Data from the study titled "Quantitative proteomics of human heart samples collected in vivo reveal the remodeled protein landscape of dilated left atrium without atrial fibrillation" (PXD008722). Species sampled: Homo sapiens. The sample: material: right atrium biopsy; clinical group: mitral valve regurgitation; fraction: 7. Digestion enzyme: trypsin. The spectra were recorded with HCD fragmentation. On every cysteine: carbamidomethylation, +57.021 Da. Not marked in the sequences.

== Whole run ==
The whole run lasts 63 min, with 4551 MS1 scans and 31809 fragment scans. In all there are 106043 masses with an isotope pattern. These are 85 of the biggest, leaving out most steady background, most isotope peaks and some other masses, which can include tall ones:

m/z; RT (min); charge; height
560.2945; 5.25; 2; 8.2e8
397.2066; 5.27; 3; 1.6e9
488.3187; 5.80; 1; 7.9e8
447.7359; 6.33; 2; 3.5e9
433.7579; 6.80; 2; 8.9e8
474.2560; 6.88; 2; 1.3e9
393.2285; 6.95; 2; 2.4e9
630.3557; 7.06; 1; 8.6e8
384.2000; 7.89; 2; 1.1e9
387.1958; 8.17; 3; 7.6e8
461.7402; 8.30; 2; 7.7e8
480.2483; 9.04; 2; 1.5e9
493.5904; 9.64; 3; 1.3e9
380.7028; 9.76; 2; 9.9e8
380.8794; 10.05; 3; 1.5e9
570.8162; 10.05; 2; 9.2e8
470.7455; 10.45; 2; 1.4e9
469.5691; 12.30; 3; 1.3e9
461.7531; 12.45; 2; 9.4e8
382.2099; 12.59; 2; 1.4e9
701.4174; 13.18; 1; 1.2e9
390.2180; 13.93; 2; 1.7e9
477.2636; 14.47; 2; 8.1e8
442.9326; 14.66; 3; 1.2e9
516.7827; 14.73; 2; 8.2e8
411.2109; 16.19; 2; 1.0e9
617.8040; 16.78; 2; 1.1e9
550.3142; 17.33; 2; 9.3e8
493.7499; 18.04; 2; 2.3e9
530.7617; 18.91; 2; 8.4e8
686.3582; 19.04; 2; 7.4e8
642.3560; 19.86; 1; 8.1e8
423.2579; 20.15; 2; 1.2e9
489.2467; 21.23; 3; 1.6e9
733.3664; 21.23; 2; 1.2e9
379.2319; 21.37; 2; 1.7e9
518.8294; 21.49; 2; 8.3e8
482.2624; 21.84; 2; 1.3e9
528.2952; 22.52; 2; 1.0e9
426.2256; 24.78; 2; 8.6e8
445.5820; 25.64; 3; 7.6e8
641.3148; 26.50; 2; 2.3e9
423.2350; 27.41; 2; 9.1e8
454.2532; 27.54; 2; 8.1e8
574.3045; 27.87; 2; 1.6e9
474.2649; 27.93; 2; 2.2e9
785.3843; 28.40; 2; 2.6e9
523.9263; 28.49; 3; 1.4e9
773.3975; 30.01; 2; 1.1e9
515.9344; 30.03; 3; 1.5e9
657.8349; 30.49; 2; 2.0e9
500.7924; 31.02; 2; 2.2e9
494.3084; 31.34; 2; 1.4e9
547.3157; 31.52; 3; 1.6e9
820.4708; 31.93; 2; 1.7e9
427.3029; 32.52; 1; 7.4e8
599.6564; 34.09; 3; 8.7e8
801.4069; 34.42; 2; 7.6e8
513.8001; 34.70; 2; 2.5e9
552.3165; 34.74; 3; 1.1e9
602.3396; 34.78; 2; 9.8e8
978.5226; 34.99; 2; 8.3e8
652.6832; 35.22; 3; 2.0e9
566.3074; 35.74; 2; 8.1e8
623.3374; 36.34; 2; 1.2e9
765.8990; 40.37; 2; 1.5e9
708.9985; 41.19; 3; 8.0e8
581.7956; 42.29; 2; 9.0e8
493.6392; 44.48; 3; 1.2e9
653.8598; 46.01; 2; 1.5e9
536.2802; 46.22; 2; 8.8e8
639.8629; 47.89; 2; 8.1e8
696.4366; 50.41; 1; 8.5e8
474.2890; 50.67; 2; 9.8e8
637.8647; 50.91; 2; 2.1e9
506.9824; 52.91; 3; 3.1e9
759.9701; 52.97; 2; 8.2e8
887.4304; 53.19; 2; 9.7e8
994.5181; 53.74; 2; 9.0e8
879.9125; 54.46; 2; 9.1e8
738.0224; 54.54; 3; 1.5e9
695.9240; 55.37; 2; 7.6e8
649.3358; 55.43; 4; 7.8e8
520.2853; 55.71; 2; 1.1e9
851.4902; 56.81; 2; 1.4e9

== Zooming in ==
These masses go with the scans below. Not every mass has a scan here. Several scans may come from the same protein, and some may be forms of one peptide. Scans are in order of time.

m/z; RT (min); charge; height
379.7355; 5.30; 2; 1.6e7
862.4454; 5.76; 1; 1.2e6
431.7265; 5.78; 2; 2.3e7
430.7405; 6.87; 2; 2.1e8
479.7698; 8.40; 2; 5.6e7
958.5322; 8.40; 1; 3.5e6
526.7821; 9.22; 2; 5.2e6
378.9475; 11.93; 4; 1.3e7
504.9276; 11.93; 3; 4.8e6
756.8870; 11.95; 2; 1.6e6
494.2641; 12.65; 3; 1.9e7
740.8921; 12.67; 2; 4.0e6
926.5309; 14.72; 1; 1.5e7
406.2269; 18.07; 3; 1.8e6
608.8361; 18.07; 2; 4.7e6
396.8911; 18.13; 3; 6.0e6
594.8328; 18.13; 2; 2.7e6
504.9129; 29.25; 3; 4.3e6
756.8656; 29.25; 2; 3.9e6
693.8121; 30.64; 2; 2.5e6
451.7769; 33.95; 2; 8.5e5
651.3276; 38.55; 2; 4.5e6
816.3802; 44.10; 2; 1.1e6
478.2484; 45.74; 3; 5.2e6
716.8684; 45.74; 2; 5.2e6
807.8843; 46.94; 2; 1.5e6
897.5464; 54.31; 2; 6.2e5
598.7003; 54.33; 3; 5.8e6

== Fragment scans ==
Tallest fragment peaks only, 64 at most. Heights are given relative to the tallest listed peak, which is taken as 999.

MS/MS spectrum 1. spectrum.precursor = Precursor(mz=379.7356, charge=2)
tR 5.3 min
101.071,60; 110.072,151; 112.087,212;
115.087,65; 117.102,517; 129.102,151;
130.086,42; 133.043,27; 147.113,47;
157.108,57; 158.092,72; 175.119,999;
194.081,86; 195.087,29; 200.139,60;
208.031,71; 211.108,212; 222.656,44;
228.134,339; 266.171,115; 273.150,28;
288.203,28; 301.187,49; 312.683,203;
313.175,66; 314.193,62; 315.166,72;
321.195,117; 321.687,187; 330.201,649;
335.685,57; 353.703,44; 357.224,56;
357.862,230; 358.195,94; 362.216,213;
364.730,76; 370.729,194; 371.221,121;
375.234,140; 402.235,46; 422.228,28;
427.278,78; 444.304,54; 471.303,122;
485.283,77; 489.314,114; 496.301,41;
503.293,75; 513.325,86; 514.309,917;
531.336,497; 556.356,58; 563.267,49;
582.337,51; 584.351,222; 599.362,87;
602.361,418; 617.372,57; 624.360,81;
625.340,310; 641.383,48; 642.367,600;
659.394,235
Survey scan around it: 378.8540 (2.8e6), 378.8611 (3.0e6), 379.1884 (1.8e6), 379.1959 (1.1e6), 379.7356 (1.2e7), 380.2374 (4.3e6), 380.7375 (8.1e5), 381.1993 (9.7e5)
What each peak is: 175.119 [y1], 288.203 [y2], 375.234 [y3], 531.336 [y4], 266.171 [y4^2], 228.134 [b3], 584.351 [b6], 157.108 [y1-18], 158.092 [y1-17], 357.224 [y3-18], 513.325 [y4-18], 514.309 [y4-17], 101.071 [a2], 200.139 [a3], 556.356 [a6], 370.729 [precursor-18^2], 371.221 [precursor-17^2], 112.087 [imm. R-17]
Candidate: AGVRSLR
ID confidence: very weak
Next best: GLGSRIR (very weak)
More than one peptide fits the precursor and some of the fragments.

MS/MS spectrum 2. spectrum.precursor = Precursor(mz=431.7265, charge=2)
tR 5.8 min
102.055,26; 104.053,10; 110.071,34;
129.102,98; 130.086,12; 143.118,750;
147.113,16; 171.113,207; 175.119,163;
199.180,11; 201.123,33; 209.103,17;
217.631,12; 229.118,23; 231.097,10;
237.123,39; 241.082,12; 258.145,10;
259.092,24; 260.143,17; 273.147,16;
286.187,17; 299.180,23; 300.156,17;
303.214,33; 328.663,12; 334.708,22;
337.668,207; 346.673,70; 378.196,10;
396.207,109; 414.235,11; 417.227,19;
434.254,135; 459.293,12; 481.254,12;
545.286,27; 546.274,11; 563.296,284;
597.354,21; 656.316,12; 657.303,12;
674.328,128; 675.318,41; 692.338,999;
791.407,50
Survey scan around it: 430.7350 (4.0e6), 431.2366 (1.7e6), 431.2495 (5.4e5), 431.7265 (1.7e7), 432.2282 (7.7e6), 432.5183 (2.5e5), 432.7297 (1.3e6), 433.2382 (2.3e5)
What each peak is: 175.119 [y1], 303.214 [y2], 434.254 [y3], 563.296 [y4], 692.338 [y5], 346.673 [y5^2], 791.407 [y6], 396.207 [y6^2], 171.113 [b2], 300.156 [b3], 286.187 [y2-17], 417.227 [y3-17], 545.286 [y4-18], 546.274 [y4-17], 273.147 [y4-18^2], 674.328 [y5-18], 675.318 [y5-17], 337.668 [y5-18^2], 143.118 [a2], 201.123 [int(VE-28)], 229.118 [int(VE)], 231.097 [int(EE-28)], 241.082 [int(EE-18)], 259.092 [int(EE)], 260.143 [int(MK)], 102.055 [imm. E], 104.053 [imm. M]
Candidate: AVEEMKR
ID confidence: very strong
Next best: none
Protein: Dystrophin (DMD, P11532) (or a close relative)

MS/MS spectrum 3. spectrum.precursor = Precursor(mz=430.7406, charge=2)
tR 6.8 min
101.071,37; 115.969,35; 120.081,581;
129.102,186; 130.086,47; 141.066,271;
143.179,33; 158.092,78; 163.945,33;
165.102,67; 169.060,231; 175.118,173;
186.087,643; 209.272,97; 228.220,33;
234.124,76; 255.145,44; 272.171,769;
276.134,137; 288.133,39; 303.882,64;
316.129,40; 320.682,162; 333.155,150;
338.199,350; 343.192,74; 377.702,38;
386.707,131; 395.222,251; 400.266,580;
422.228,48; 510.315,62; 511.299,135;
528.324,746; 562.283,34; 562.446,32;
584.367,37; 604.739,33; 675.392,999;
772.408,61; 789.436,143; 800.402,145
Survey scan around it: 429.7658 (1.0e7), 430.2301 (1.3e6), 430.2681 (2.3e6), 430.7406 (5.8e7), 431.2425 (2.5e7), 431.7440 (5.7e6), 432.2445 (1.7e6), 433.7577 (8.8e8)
What each peak is: 175.118 [y1], 528.324 [y4], 675.392 [y5], 338.199 [y5^2], 186.087 [b2], 333.155 [b3], 510.315 [y4-18], 511.299 [y4-17], 169.060 [b2-17], 316.129 [b3-17], 158.092 [a2], 422.228 [precursor-17^2], 276.134 [int(QF)], 101.071 [imm. Q], 120.081 [imm. F]
Candidate: GQFPQKR
ID confidence: very weak
Next best: none
Protein: Protein TASOR 2 (TASOR2, Q5VWN6), if the peptide is right

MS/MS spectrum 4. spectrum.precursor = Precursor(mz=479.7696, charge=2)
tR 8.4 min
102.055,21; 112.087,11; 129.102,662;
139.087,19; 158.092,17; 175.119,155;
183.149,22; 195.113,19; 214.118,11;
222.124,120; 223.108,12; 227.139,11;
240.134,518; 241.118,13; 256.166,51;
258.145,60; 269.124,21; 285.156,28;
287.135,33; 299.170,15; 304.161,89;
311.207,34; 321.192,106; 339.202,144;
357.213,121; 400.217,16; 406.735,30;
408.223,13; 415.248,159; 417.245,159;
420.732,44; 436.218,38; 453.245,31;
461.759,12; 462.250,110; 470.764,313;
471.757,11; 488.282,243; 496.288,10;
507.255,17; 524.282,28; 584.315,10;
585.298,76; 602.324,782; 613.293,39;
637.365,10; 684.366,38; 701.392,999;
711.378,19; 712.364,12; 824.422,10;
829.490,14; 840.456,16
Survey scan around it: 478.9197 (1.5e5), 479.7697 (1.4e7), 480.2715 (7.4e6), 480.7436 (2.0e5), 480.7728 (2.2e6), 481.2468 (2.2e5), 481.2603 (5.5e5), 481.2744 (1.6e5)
What each peak is: 175.119 [y1], 304.161 [y2], 417.245 [y3], 488.282 [y4], 602.324 [y5], 701.392 [y6], 829.490 [y7], 415.248 [y7^2], 258.145 [b2], 357.213 [b3], 158.092 [y1-17], 287.135 [y2-17], 400.217 [y3-17], 584.315 [y5-18], 585.298 [y5-17], 684.366 [y6-17], 406.735 [y7-17^2], 240.134 [b2-18], 241.118 [b2-17], 339.202 [b3-18], 453.245 [b4-18], 524.282 [b5-18], 637.365 [b6-18], 102.055 [a1], 470.764 [precursor-18^2], 214.118 [int(VN)], 285.156 [int(VNA)], 299.170 [int(NAI)], 112.087 [imm. R-17]
Candidate: EKVNAIER
ID confidence: very strong
Next best: none
Protein: Dystrophin (DMD, P11532)

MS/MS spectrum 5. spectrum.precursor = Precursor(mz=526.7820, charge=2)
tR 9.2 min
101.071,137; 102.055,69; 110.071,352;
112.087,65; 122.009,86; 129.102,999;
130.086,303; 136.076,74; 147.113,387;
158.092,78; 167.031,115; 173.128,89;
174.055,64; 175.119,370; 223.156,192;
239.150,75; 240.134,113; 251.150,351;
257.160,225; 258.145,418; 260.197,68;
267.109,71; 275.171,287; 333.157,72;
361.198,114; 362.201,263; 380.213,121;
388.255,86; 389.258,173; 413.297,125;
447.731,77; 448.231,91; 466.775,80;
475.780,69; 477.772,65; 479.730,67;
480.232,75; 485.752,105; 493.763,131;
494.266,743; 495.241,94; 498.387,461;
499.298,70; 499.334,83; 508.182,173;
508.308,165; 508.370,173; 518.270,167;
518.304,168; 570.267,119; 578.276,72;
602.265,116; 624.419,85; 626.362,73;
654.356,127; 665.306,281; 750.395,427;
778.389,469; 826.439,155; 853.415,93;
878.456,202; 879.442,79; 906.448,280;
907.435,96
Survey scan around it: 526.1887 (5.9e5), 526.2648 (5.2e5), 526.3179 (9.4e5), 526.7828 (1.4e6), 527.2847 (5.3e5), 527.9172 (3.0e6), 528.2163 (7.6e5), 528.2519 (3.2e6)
What each peak is: none made
Candidate: unidentified

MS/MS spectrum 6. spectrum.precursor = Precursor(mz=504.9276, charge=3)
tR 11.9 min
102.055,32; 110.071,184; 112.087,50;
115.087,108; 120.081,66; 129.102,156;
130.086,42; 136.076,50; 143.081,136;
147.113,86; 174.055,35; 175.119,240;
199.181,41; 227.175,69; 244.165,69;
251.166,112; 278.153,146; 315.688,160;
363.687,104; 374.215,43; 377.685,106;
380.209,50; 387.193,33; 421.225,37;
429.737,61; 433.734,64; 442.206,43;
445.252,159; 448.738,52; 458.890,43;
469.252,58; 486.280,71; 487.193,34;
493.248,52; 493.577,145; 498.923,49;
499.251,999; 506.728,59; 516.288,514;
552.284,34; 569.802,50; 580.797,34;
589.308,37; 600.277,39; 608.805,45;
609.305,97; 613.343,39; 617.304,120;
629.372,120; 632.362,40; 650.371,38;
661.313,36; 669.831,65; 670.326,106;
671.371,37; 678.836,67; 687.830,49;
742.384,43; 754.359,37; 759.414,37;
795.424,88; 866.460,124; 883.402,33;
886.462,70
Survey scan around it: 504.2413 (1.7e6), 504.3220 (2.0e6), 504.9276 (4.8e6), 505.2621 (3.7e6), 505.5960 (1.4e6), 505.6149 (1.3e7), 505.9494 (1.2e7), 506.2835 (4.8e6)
What each peak is: 175.119 [y1], 251.166 [y4^2], 315.688 [y5^2], 759.414 [y6], 380.209 [y6^2], 448.738 [y7^2], 569.802 [y9^2], 617.304 [b4], 754.359 [b5], 377.685 [b5^2], 883.402 [b6], 442.206 [b6^2], 506.728 [b7^2], 669.831 [b10^2], 613.343 [y5-17], 742.384 [y6-17], 487.193 [b3-17], 600.277 [b4-17], 661.313 [b10-17^2], 589.308 [a4], 498.923 [precursor-18^3], 499.251 [precursor-17^3], 102.055 [imm. E], 110.071 [imm. H], 112.087 [imm. R-17]
Candidate: W[Dioxidation]RELHEEAVRR
ID confidence: strong
Next best: none
Protein: Dystrophin (DMD, P11532)

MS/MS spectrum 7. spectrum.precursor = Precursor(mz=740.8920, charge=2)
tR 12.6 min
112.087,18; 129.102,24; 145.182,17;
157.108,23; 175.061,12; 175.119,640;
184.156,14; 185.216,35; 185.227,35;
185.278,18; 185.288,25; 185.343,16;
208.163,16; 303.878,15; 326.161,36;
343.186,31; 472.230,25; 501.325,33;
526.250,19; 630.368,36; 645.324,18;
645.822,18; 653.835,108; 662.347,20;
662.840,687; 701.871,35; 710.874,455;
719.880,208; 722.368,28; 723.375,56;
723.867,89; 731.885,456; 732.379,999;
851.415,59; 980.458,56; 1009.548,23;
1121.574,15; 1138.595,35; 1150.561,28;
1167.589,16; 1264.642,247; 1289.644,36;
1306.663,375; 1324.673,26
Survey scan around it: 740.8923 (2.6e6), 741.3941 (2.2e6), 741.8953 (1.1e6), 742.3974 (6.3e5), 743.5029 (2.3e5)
Compared with scan 6, the neutral mass is about 31.99 Da lighter. Recurring here: scan 6's y1. Moved by the same mass, divided by the ion's charge: scan 6's b5 to 722.368, b6 to 851.415, b10^2 to 653.835.
What each peak is: 175.119 [y1], 501.325 [y4], 630.368 [y5], 1009.548 [y8], 1138.595 [y9], 343.186 [b2], 472.230 [b3], 722.368 [b5], 851.415 [b6], 980.458 [b7], 526.250 [b8^2], 1150.561 [b9], 1306.663 [b10], 653.835 [b10^2], 157.108 [y1-18], 1121.574 [y9-17], 326.161 [b2-17], 1289.644 [b10-17], 645.324 [b10-17^2], 731.885 [precursor-18^2], 732.379 [precursor-17^2], 112.087 [imm. R-17], 645.822 [b10-17^2+i]
Candidate: WRELHEEAVRR
ID confidence: strong
Next best: none
Protein: Dystrophin (DMD, P11532)

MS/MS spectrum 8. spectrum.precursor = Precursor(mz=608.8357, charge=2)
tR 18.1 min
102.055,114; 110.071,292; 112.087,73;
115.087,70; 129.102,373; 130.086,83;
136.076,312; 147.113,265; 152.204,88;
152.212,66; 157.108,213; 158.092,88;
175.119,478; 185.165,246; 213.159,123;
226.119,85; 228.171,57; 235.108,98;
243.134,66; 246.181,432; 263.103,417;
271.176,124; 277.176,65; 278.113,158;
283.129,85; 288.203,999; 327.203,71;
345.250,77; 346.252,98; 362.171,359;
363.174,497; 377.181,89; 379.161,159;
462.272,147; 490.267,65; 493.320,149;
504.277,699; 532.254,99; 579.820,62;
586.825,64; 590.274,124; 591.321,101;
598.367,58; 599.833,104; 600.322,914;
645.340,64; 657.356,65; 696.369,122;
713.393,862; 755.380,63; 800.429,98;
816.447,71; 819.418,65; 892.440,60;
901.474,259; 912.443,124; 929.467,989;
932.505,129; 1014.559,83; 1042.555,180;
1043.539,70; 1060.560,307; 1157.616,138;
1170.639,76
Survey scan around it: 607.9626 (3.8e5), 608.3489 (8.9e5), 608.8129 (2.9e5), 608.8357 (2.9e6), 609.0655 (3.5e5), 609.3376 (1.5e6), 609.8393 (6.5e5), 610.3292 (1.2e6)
What each peak is: 175.119 [y1], 288.203 [y2], 504.277 [y4], 819.418 [y7], 932.505 [y8], 1060.560 [y9], 598.367 [b5], 713.393 [b6], 800.429 [b7], 929.467 [b8], 1042.555 [b9], 157.108 [y1-18], 158.092 [y1-17], 271.176 [y2-17], 1043.539 [y9-17], 696.369 [b6-17], 912.443 [b8-17], 901.474 [a8], 1014.559 [a9], 599.833 [precursor-18^2], 600.322 [precursor-17^2], 243.134 [int(EI)], 102.055 [imm. E], 112.087 [imm. R-17]
Candidate: RQITVDSEIR
ID confidence: very strong
Next best: none
Protein: Dystrophin (DMD, P11532)

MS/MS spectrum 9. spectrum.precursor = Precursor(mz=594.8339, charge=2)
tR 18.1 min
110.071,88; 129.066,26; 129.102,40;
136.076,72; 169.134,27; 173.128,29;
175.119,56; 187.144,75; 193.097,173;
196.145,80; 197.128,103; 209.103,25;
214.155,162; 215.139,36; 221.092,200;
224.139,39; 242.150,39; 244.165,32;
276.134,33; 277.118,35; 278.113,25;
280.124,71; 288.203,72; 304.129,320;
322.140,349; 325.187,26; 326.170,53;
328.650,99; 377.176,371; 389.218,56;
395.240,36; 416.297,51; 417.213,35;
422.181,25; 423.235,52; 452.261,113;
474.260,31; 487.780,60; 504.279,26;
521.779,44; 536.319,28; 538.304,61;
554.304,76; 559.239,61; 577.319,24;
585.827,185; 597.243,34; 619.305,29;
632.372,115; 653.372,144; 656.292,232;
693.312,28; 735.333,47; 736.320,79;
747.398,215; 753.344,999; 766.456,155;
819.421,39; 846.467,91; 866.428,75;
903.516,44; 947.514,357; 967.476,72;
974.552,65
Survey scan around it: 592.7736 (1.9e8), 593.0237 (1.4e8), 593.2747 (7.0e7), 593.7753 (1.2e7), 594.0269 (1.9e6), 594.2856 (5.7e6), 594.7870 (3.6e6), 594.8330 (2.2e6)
What each peak is: 416.297 [y3], 632.372 [y5], 747.398 [y6], 846.467 [y7], 947.514 [y8], 474.260 [y8^2], 242.150 [b2], 521.779 [b9^2], 129.102 [y1-18], 224.139 [b2-18], 325.187 [b3-18], 326.170 [b3-17], 214.155 [a2], 585.827 [precursor-18^2]
Candidate: QITVDSEIRK
ID confidence: very strong
Next best: none
Protein: Dystrophin (DMD, P11532)
Looks chimeric with: ITAHLVHELR (2+, m/z 594.85): 175.119 [y1], 215.139 [b2], 288.203 [y2], 423.235 [b4], 536.319 [b5], 554.304 [y4], 653.372 [y5], 766.456 [y6], 903.516 [y7], 974.552 [y8]

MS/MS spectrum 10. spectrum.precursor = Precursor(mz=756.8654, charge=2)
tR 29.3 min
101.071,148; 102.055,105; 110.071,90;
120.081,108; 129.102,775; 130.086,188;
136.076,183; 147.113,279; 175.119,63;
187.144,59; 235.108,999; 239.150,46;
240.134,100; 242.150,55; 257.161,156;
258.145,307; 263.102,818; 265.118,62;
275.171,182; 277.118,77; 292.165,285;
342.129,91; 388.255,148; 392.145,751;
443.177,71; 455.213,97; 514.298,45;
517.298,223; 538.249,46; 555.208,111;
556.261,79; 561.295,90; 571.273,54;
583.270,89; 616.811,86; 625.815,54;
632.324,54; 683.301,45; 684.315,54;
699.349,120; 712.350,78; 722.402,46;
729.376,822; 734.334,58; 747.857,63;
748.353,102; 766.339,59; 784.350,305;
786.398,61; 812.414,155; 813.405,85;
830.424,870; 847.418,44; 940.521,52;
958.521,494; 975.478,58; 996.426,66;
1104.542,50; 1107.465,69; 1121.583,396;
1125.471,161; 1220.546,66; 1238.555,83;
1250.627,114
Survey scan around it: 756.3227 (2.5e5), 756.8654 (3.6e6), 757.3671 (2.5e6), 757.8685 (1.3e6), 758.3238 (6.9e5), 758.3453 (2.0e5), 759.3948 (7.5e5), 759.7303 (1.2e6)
What each peak is: 147.113 [y1], 275.171 [y2], 388.255 [y3], 517.298 [y4], 632.324 [y5], 729.376 [y6], 830.424 [y7], 958.521 [y8], 1121.583 [y9], 561.295 [y9^2], 1250.627 [y10], 625.815 [y10^2], 699.349 [y11^2], 263.102 [b2], 392.145 [b3], 555.208 [b4], 683.301 [b5], 784.350 [b6], 996.426 [b8], 1125.471 [b9], 1238.555 [b10], 129.102 [y1-18], 130.086 [y1-17], 257.161 [y2-18], 258.145 [y2-17], 712.350 [y6-17], 812.414 [y7-18], 813.405 [y7-17], 616.811 [y10-18^2], 766.339 [b6-18], 1107.465 [b9-18], 1220.546 [b10-18], 235.108 [a2], 747.857 [precursor-18^2], 748.353 [precursor-17^2], 242.150 [int(LQ)], 277.118 [int(FE)], 292.165 [int(YK)], 342.129 [int(PDE)], 443.177 [int(TPDE)], 455.213 [int(PDEL)], 583.270 [int(PDELQ)], 101.071 [imm. Q], 102.055 [imm. E], 120.081 [imm. F], 136.076 [imm. Y]
Candidate: DFEYKTPDELQK
ID confidence: very strong
Next best: none
Protein: Dystrophin (DMD, P11532)

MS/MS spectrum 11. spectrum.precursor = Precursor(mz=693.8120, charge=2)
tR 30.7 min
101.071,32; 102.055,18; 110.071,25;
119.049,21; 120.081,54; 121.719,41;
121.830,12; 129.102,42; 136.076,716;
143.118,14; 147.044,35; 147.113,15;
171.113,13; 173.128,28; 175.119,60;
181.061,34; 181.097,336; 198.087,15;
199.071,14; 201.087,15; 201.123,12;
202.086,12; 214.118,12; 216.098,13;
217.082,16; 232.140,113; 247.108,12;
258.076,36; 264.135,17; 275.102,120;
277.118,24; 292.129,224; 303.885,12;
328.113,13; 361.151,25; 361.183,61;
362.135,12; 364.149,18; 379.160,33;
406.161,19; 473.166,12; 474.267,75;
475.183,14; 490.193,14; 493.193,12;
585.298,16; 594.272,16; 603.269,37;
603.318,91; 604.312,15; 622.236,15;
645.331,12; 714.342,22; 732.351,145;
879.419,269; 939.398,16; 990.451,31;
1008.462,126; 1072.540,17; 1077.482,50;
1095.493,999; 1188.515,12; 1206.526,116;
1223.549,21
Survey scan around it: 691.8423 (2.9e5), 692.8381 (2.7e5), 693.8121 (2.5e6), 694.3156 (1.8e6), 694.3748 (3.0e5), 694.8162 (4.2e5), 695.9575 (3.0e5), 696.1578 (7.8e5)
What each peak is: 175.119 [y1], 232.140 [y2], 361.183 [y3], 474.267 [y4], 732.351 [y6], 879.419 [y7], 1008.462 [y8], 1095.493 [y9], 1223.549 [y10], 292.129 [b2], 379.160 [b3], 585.298 [y5-18], 714.342 [y6-18], 990.451 [y8-18], 1077.482 [y9-18], 1206.526 [y10-17], 603.269 [y10-18^2], 275.102 [b2-17], 361.151 [b3-18], 362.135 [b3-17], 490.193 [b4-18], 264.135 [a2], 198.087 [int(QS-18)], 199.071 [int(SE-18)], 216.098 [int(QS)], 217.082 [int(SE)], 277.118 [int(EF)], 364.149 [int(SEF)], 406.161 [int(EFE)], 493.193 [int(SEFE)], 101.071 [imm. Q], 102.055 [imm. E], 120.081 [imm. F], 136.076 [imm. Y]
Candidate: YQSEFEEIEGR
ID confidence: very strong
Next best: none
Protein: Dystrophin (DMD, P11532)

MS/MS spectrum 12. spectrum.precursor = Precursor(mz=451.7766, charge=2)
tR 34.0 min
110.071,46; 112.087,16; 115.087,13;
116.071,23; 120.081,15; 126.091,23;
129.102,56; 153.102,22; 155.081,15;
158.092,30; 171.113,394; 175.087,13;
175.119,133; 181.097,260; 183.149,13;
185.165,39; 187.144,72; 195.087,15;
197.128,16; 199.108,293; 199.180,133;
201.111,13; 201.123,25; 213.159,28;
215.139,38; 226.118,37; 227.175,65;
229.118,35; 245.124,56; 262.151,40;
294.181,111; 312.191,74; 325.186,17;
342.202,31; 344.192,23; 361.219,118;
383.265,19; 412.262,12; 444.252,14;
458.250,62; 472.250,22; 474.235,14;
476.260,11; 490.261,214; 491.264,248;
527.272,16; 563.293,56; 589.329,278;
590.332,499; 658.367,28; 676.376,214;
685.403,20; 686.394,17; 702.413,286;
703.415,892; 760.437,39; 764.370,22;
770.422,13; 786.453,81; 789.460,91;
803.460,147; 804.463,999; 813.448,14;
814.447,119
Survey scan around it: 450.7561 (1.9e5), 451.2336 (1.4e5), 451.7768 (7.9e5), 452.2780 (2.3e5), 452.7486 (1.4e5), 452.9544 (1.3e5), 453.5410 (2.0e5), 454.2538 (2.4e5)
What each peak is: 175.119 [y1], 476.260 [y3], 563.293 [y4], 676.376 [y5], 789.460 [y6], 227.175 [b2], 158.092 [y1-17], 458.250 [y3-18], 658.367 [y5-18], 199.180 [a2], 112.087 [imm. R-17]
Candidate: ILLSW[Oxidation]VR
ID confidence: weak
Next best: none
Protein: Dystrophin (DMD, P11532) (or a close relative), if the peptide is right

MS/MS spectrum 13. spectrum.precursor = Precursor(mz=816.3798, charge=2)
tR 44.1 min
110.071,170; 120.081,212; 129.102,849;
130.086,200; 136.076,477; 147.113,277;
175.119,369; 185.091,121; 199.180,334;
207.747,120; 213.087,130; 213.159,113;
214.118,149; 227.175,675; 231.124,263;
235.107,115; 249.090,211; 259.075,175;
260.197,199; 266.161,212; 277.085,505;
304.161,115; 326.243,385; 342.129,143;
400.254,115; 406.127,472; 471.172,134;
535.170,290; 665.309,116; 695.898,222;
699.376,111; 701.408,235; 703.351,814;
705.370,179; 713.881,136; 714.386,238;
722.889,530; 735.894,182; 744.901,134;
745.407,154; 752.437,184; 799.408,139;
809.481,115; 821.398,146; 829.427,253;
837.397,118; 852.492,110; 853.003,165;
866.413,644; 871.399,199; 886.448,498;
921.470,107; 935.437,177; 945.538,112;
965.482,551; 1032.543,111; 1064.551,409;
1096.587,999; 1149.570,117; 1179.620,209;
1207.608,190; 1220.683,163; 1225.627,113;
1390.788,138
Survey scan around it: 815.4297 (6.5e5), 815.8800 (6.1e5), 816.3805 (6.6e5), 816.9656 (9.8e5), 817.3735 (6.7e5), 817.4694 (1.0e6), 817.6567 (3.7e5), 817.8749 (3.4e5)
What each peak is: 147.113 [y1], 260.197 [y2], 829.427 [y7], 886.448 [y8], 1096.587 [y10], 1225.627 [y11], 277.085 [b2], 406.127 [b3], 535.170 [b4], 129.102 [y1-18], 130.086 [y1-17], 1207.608 [y11-18], 213.087 [b2-64], 259.075 [b2-18], 342.129 [b3-64], 471.172 [b4-64], 249.090 [a2]
Candidate: M[Oxidation]EEEPLGPDLEDLK via the M+1 peak
ID confidence: very strong
Next best: none
Protein: Dystrophin (DMD, P11532)

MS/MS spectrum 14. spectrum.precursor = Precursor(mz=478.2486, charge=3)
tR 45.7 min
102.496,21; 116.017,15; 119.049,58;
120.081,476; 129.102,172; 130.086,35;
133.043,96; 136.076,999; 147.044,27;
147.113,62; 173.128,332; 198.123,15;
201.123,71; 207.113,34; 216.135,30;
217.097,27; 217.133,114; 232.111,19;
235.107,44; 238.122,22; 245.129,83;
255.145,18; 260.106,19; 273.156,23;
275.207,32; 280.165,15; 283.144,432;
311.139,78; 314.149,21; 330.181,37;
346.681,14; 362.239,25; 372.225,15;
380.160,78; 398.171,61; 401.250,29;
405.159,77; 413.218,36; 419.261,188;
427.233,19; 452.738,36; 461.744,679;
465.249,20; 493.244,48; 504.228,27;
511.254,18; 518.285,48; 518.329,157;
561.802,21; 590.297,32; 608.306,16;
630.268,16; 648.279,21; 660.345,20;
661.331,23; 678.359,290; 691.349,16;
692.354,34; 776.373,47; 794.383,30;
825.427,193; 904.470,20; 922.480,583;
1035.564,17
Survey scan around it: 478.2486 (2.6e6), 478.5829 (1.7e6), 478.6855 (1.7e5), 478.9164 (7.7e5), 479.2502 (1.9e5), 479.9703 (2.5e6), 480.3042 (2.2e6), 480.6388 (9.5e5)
What each peak is: 147.113 [y1], 275.207 [y2], 362.239 [y3], 419.261 [y4], 518.329 [y5], 678.359 [y6], 825.427 [y7], 413.218 [y7^2], 922.480 [y8], 461.744 [y8^2], 1035.564 [y9], 518.285 [y9^2], 561.802 [y10^2], 311.139 [b2], 398.171 [b3], 511.254 [b4], 608.306 [b5], 129.102 [y1-18], 130.086 [y1-17], 401.250 [y4-18], 660.345 [y6-18], 661.331 [y6-17], 904.470 [y8-18], 452.738 [y8-18^2], 380.160 [b3-18], 493.244 [b4-18], 590.297 [b5-18], 283.144 [a2], 173.128 [int(SL-28)], 198.123 [int(SK-18)], 201.123 [int(SL)], 207.113 [int(FS-28)], 216.135 [int(SK)], 217.097 [int(FS-18)], 217.133 [int(PF-28)], 232.111 [int(CV-28)], 235.107 [int(FS)], 245.129 [int(PF)], 255.145 [int(GSK-18)], 260.106 [int(CV)], 273.156 [int(GSK)], 372.225 [int(VGSK)], 405.159 [int(PFC)], 504.228 [int(PFCV)], 648.279 [int(PFCVGS)], 120.081 [imm. F], 133.043 [imm. C(cam)], 136.076 [imm. Y]
Candidate: YFSLPFCVGSKK
ID confidence: very strong
Next best: none
Protein: Transmembrane 9 superfamily member 3 (TM9SF3, Q9HD45)

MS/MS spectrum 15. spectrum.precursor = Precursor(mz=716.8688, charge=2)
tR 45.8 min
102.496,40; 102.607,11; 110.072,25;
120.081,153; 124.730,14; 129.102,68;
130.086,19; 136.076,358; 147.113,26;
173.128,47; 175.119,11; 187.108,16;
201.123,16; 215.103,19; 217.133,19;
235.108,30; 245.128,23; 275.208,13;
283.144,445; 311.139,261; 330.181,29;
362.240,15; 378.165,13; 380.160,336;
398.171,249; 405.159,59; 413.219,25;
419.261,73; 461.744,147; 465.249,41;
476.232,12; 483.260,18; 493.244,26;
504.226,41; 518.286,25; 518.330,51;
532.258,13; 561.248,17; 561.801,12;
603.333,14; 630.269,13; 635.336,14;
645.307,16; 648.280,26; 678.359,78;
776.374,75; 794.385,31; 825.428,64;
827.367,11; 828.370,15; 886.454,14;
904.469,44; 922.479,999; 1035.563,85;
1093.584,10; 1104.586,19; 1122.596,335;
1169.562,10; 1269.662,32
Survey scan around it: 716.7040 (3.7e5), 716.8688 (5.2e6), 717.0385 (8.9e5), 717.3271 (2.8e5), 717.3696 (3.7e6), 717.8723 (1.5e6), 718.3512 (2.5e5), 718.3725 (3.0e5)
The same neutral mass as scan 14, at another charge and at about the same time. The peaks in common include that scan's y6, y7, y7^2, y8, y8^2, y9, y9^2 and y10^2.
What each peak is: 147.113 [y1], 275.208 [y2], 362.240 [y3], 419.261 [y4], 518.330 [y5], 678.359 [y6], 825.428 [y7], 413.219 [y7^2], 922.479 [y8], 461.744 [y8^2], 1035.563 [y9], 518.286 [y9^2], 1122.596 [y10], 561.801 [y10^2], 1269.662 [y11], 635.336 [y11^2], 311.139 [b2], 398.171 [b3], 129.102 [y1-18], 130.086 [y1-17], 904.469 [y8-18], 1104.586 [y10-18], 380.160 [b3-18], 493.244 [b4-18], 283.144 [a2], 173.128 [int(SL-28)], 201.123 [int(SL)], 217.133 [int(PF-28)], 235.108 [int(FS)], 245.128 [int(PF)], 405.159 [int(PFC)], 504.226 [int(PFCV)], 561.248 [int(PFCVG)], 648.280 [int(PFCVGS)], 120.081 [imm. F], 136.076 [imm. Y]
Candidate: YFSLPFCVGSKK
ID confidence: very strong
Next best: none
Protein: Transmembrane 9 superfamily member 3 (TM9SF3, Q9HD45)

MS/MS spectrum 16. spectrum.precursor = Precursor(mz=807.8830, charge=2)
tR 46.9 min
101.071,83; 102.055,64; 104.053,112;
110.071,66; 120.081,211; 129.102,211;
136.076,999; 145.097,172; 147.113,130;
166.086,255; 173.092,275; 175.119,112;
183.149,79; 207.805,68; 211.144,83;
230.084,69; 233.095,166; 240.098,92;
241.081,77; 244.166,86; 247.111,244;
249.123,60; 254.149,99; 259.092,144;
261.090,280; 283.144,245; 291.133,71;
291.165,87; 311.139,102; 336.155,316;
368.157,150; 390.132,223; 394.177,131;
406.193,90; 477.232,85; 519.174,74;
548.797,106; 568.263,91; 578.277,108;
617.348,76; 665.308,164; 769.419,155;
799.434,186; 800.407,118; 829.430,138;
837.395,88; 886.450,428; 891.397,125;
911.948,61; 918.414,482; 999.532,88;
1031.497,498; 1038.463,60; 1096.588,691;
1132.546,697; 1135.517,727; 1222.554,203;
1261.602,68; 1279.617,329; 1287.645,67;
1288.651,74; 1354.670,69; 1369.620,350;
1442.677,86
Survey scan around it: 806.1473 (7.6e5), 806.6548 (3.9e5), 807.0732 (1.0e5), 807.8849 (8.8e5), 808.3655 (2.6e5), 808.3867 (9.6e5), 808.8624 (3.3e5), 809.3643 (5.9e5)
What each peak is: 147.113 [y1], 617.348 [y5], 829.430 [y7], 886.450 [y8], 999.532 [y9], 1096.588 [y10], 548.797 [y10^2], 1354.670 [y12], 261.090 [b2], 390.132 [b3], 519.174 [b4], 129.102 [y1-18], 233.095 [a2], 102.055 [imm. E], 104.053 [imm. M]
Candidate: MEEEPLGPDLEDLK
ID confidence: very strong
Next best: none
Protein: Dystrophin (DMD, P11532)
Looks chimeric with: VM[Oxidation]FSPFGQIEECR (2+, m/z 808.37): 175.119 [y1], 247.111 [b2], 394.177 [b3], 891.397 [y7], 1038.463 [y8], 1135.517 [y9], 1222.554 [y10], 1369.620 [y11]

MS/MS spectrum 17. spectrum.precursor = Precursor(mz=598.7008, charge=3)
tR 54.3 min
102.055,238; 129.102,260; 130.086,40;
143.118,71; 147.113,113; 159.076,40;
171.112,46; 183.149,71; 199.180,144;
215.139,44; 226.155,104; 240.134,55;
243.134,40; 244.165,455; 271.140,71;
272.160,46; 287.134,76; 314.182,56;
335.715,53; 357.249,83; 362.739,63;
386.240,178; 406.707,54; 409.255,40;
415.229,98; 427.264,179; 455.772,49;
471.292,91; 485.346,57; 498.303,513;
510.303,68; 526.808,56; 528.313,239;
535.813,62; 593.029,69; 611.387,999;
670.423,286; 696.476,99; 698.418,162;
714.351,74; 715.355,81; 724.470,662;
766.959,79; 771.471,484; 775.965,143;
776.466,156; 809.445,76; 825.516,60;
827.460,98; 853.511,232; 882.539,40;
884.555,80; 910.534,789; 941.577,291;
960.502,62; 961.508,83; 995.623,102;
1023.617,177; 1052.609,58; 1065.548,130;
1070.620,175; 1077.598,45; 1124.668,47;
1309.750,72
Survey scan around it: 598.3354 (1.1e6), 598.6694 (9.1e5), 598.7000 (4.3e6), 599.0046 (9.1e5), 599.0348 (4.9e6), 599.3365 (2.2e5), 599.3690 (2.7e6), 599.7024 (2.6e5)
What each peak is: 147.113 [y1], 244.165 [y2], 357.249 [y3], 485.346 [y4], 670.423 [y6], 335.715 [y6^2], 771.471 [y7], 386.240 [y7^2], 884.555 [y8], 941.577 [y9], 471.292 [y9^2], 1070.620 [y10], 535.813 [y10^2], 498.303 [b4], 611.387 [b5], 724.470 [b6], 362.739 [b6^2], 853.511 [b7], 427.264 [b7^2], 910.534 [b8], 455.772 [b8^2], 1023.617 [b9], 1124.668 [b10], 1309.750 [b12], 775.965 [b14^2], 129.102 [y1-18], 130.086 [y1-17], 226.155 [y2-18], 1052.609 [y10-18], 526.808 [y10-18^2], 766.959 [b14-18^2], 696.476 [a6], 825.516 [a7], 882.539 [a8], 995.623 [a9], 593.029 [precursor-17^3], 143.118 [int(GL-28)], 159.076 [int(TG)], 171.112 [int(GL)], 215.139 [int(LT)], 243.134 [int(LE)], 272.160 [int(GLT)], 287.134 [int(TGQ)], 314.182 [int(GQK)], 415.229 [int(TGQK)], 102.055 [imm. E], 776.466 [b14^2+i]
Candidate: RLLDLLEGLTGQKLPK
ID confidence: very strong
Next best: none
Protein: Dystrophin (DMD, P11532)

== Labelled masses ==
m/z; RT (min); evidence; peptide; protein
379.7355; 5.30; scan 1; AGVRSLR (only a guess); -
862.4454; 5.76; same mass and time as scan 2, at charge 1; AVEEMKR; DMD (or a close relative)
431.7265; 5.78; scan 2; AVEEMKR; DMD (or a close relative)
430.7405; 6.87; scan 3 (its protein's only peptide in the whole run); GQFPQKR (only a guess); TASOR2, if the peptide is right (rests on one peptide)
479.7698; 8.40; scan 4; EKVNAIER; DMD
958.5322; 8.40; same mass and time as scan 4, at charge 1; EKVNAIER; DMD
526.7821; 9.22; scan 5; unassigned; -
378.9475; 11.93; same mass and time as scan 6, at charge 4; W[Dioxidation]RELHEEAVRR; DMD
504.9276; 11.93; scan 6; W[Dioxidation]RELHEEAVRR; DMD
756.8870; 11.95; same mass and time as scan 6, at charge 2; W[Dioxidation]RELHEEAVRR; DMD
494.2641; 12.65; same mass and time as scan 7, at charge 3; WRELHEEAVRR; DMD
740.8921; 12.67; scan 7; WRELHEEAVRR; DMD
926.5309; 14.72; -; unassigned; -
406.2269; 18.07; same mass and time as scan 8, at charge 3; RQITVDSEIR; DMD
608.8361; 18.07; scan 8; RQITVDSEIR; DMD
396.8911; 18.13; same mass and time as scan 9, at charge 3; QITVDSEIRK; DMD
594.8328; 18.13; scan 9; QITVDSEIRK; DMD
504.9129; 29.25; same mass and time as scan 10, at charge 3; DFEYKTPDELQK; DMD
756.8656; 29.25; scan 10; DFEYKTPDELQK; DMD
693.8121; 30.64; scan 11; YQSEFEEIEGR; DMD
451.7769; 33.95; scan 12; ILLSW[Oxidation]VR (only a guess); DMD (or a close relative), if the peptide is right
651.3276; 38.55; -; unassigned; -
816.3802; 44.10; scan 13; M[Oxidation]EEEPLGPDLEDLK via the M+1 peak; DMD
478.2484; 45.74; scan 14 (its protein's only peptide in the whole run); YFSLPFCVGSKK; TM9SF3 (rests on one peptide)
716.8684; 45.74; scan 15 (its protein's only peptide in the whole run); YFSLPFCVGSKK; TM9SF3 (rests on one peptide)
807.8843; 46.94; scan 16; MEEEPLGPDLEDLK; DMD
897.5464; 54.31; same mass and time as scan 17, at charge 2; RLLDLLEGLTGQKLPK; DMD
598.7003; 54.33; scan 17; RLLDLLEGLTGQKLPK; DMD

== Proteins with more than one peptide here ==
- Scans 2, 4, 6, 7, 8, 9, 10, 11, 13, 16 and 17: 9 peptides of Dystrophin (DMD, P11532). These scans cover residues 49-64, 474-487, 712-722, 761-768, 1018-1028, 1184-1202 and 1351-1361 of its 3685 residues. 1 of the peptides could also come from a close relative. Scan 12 may belong here too.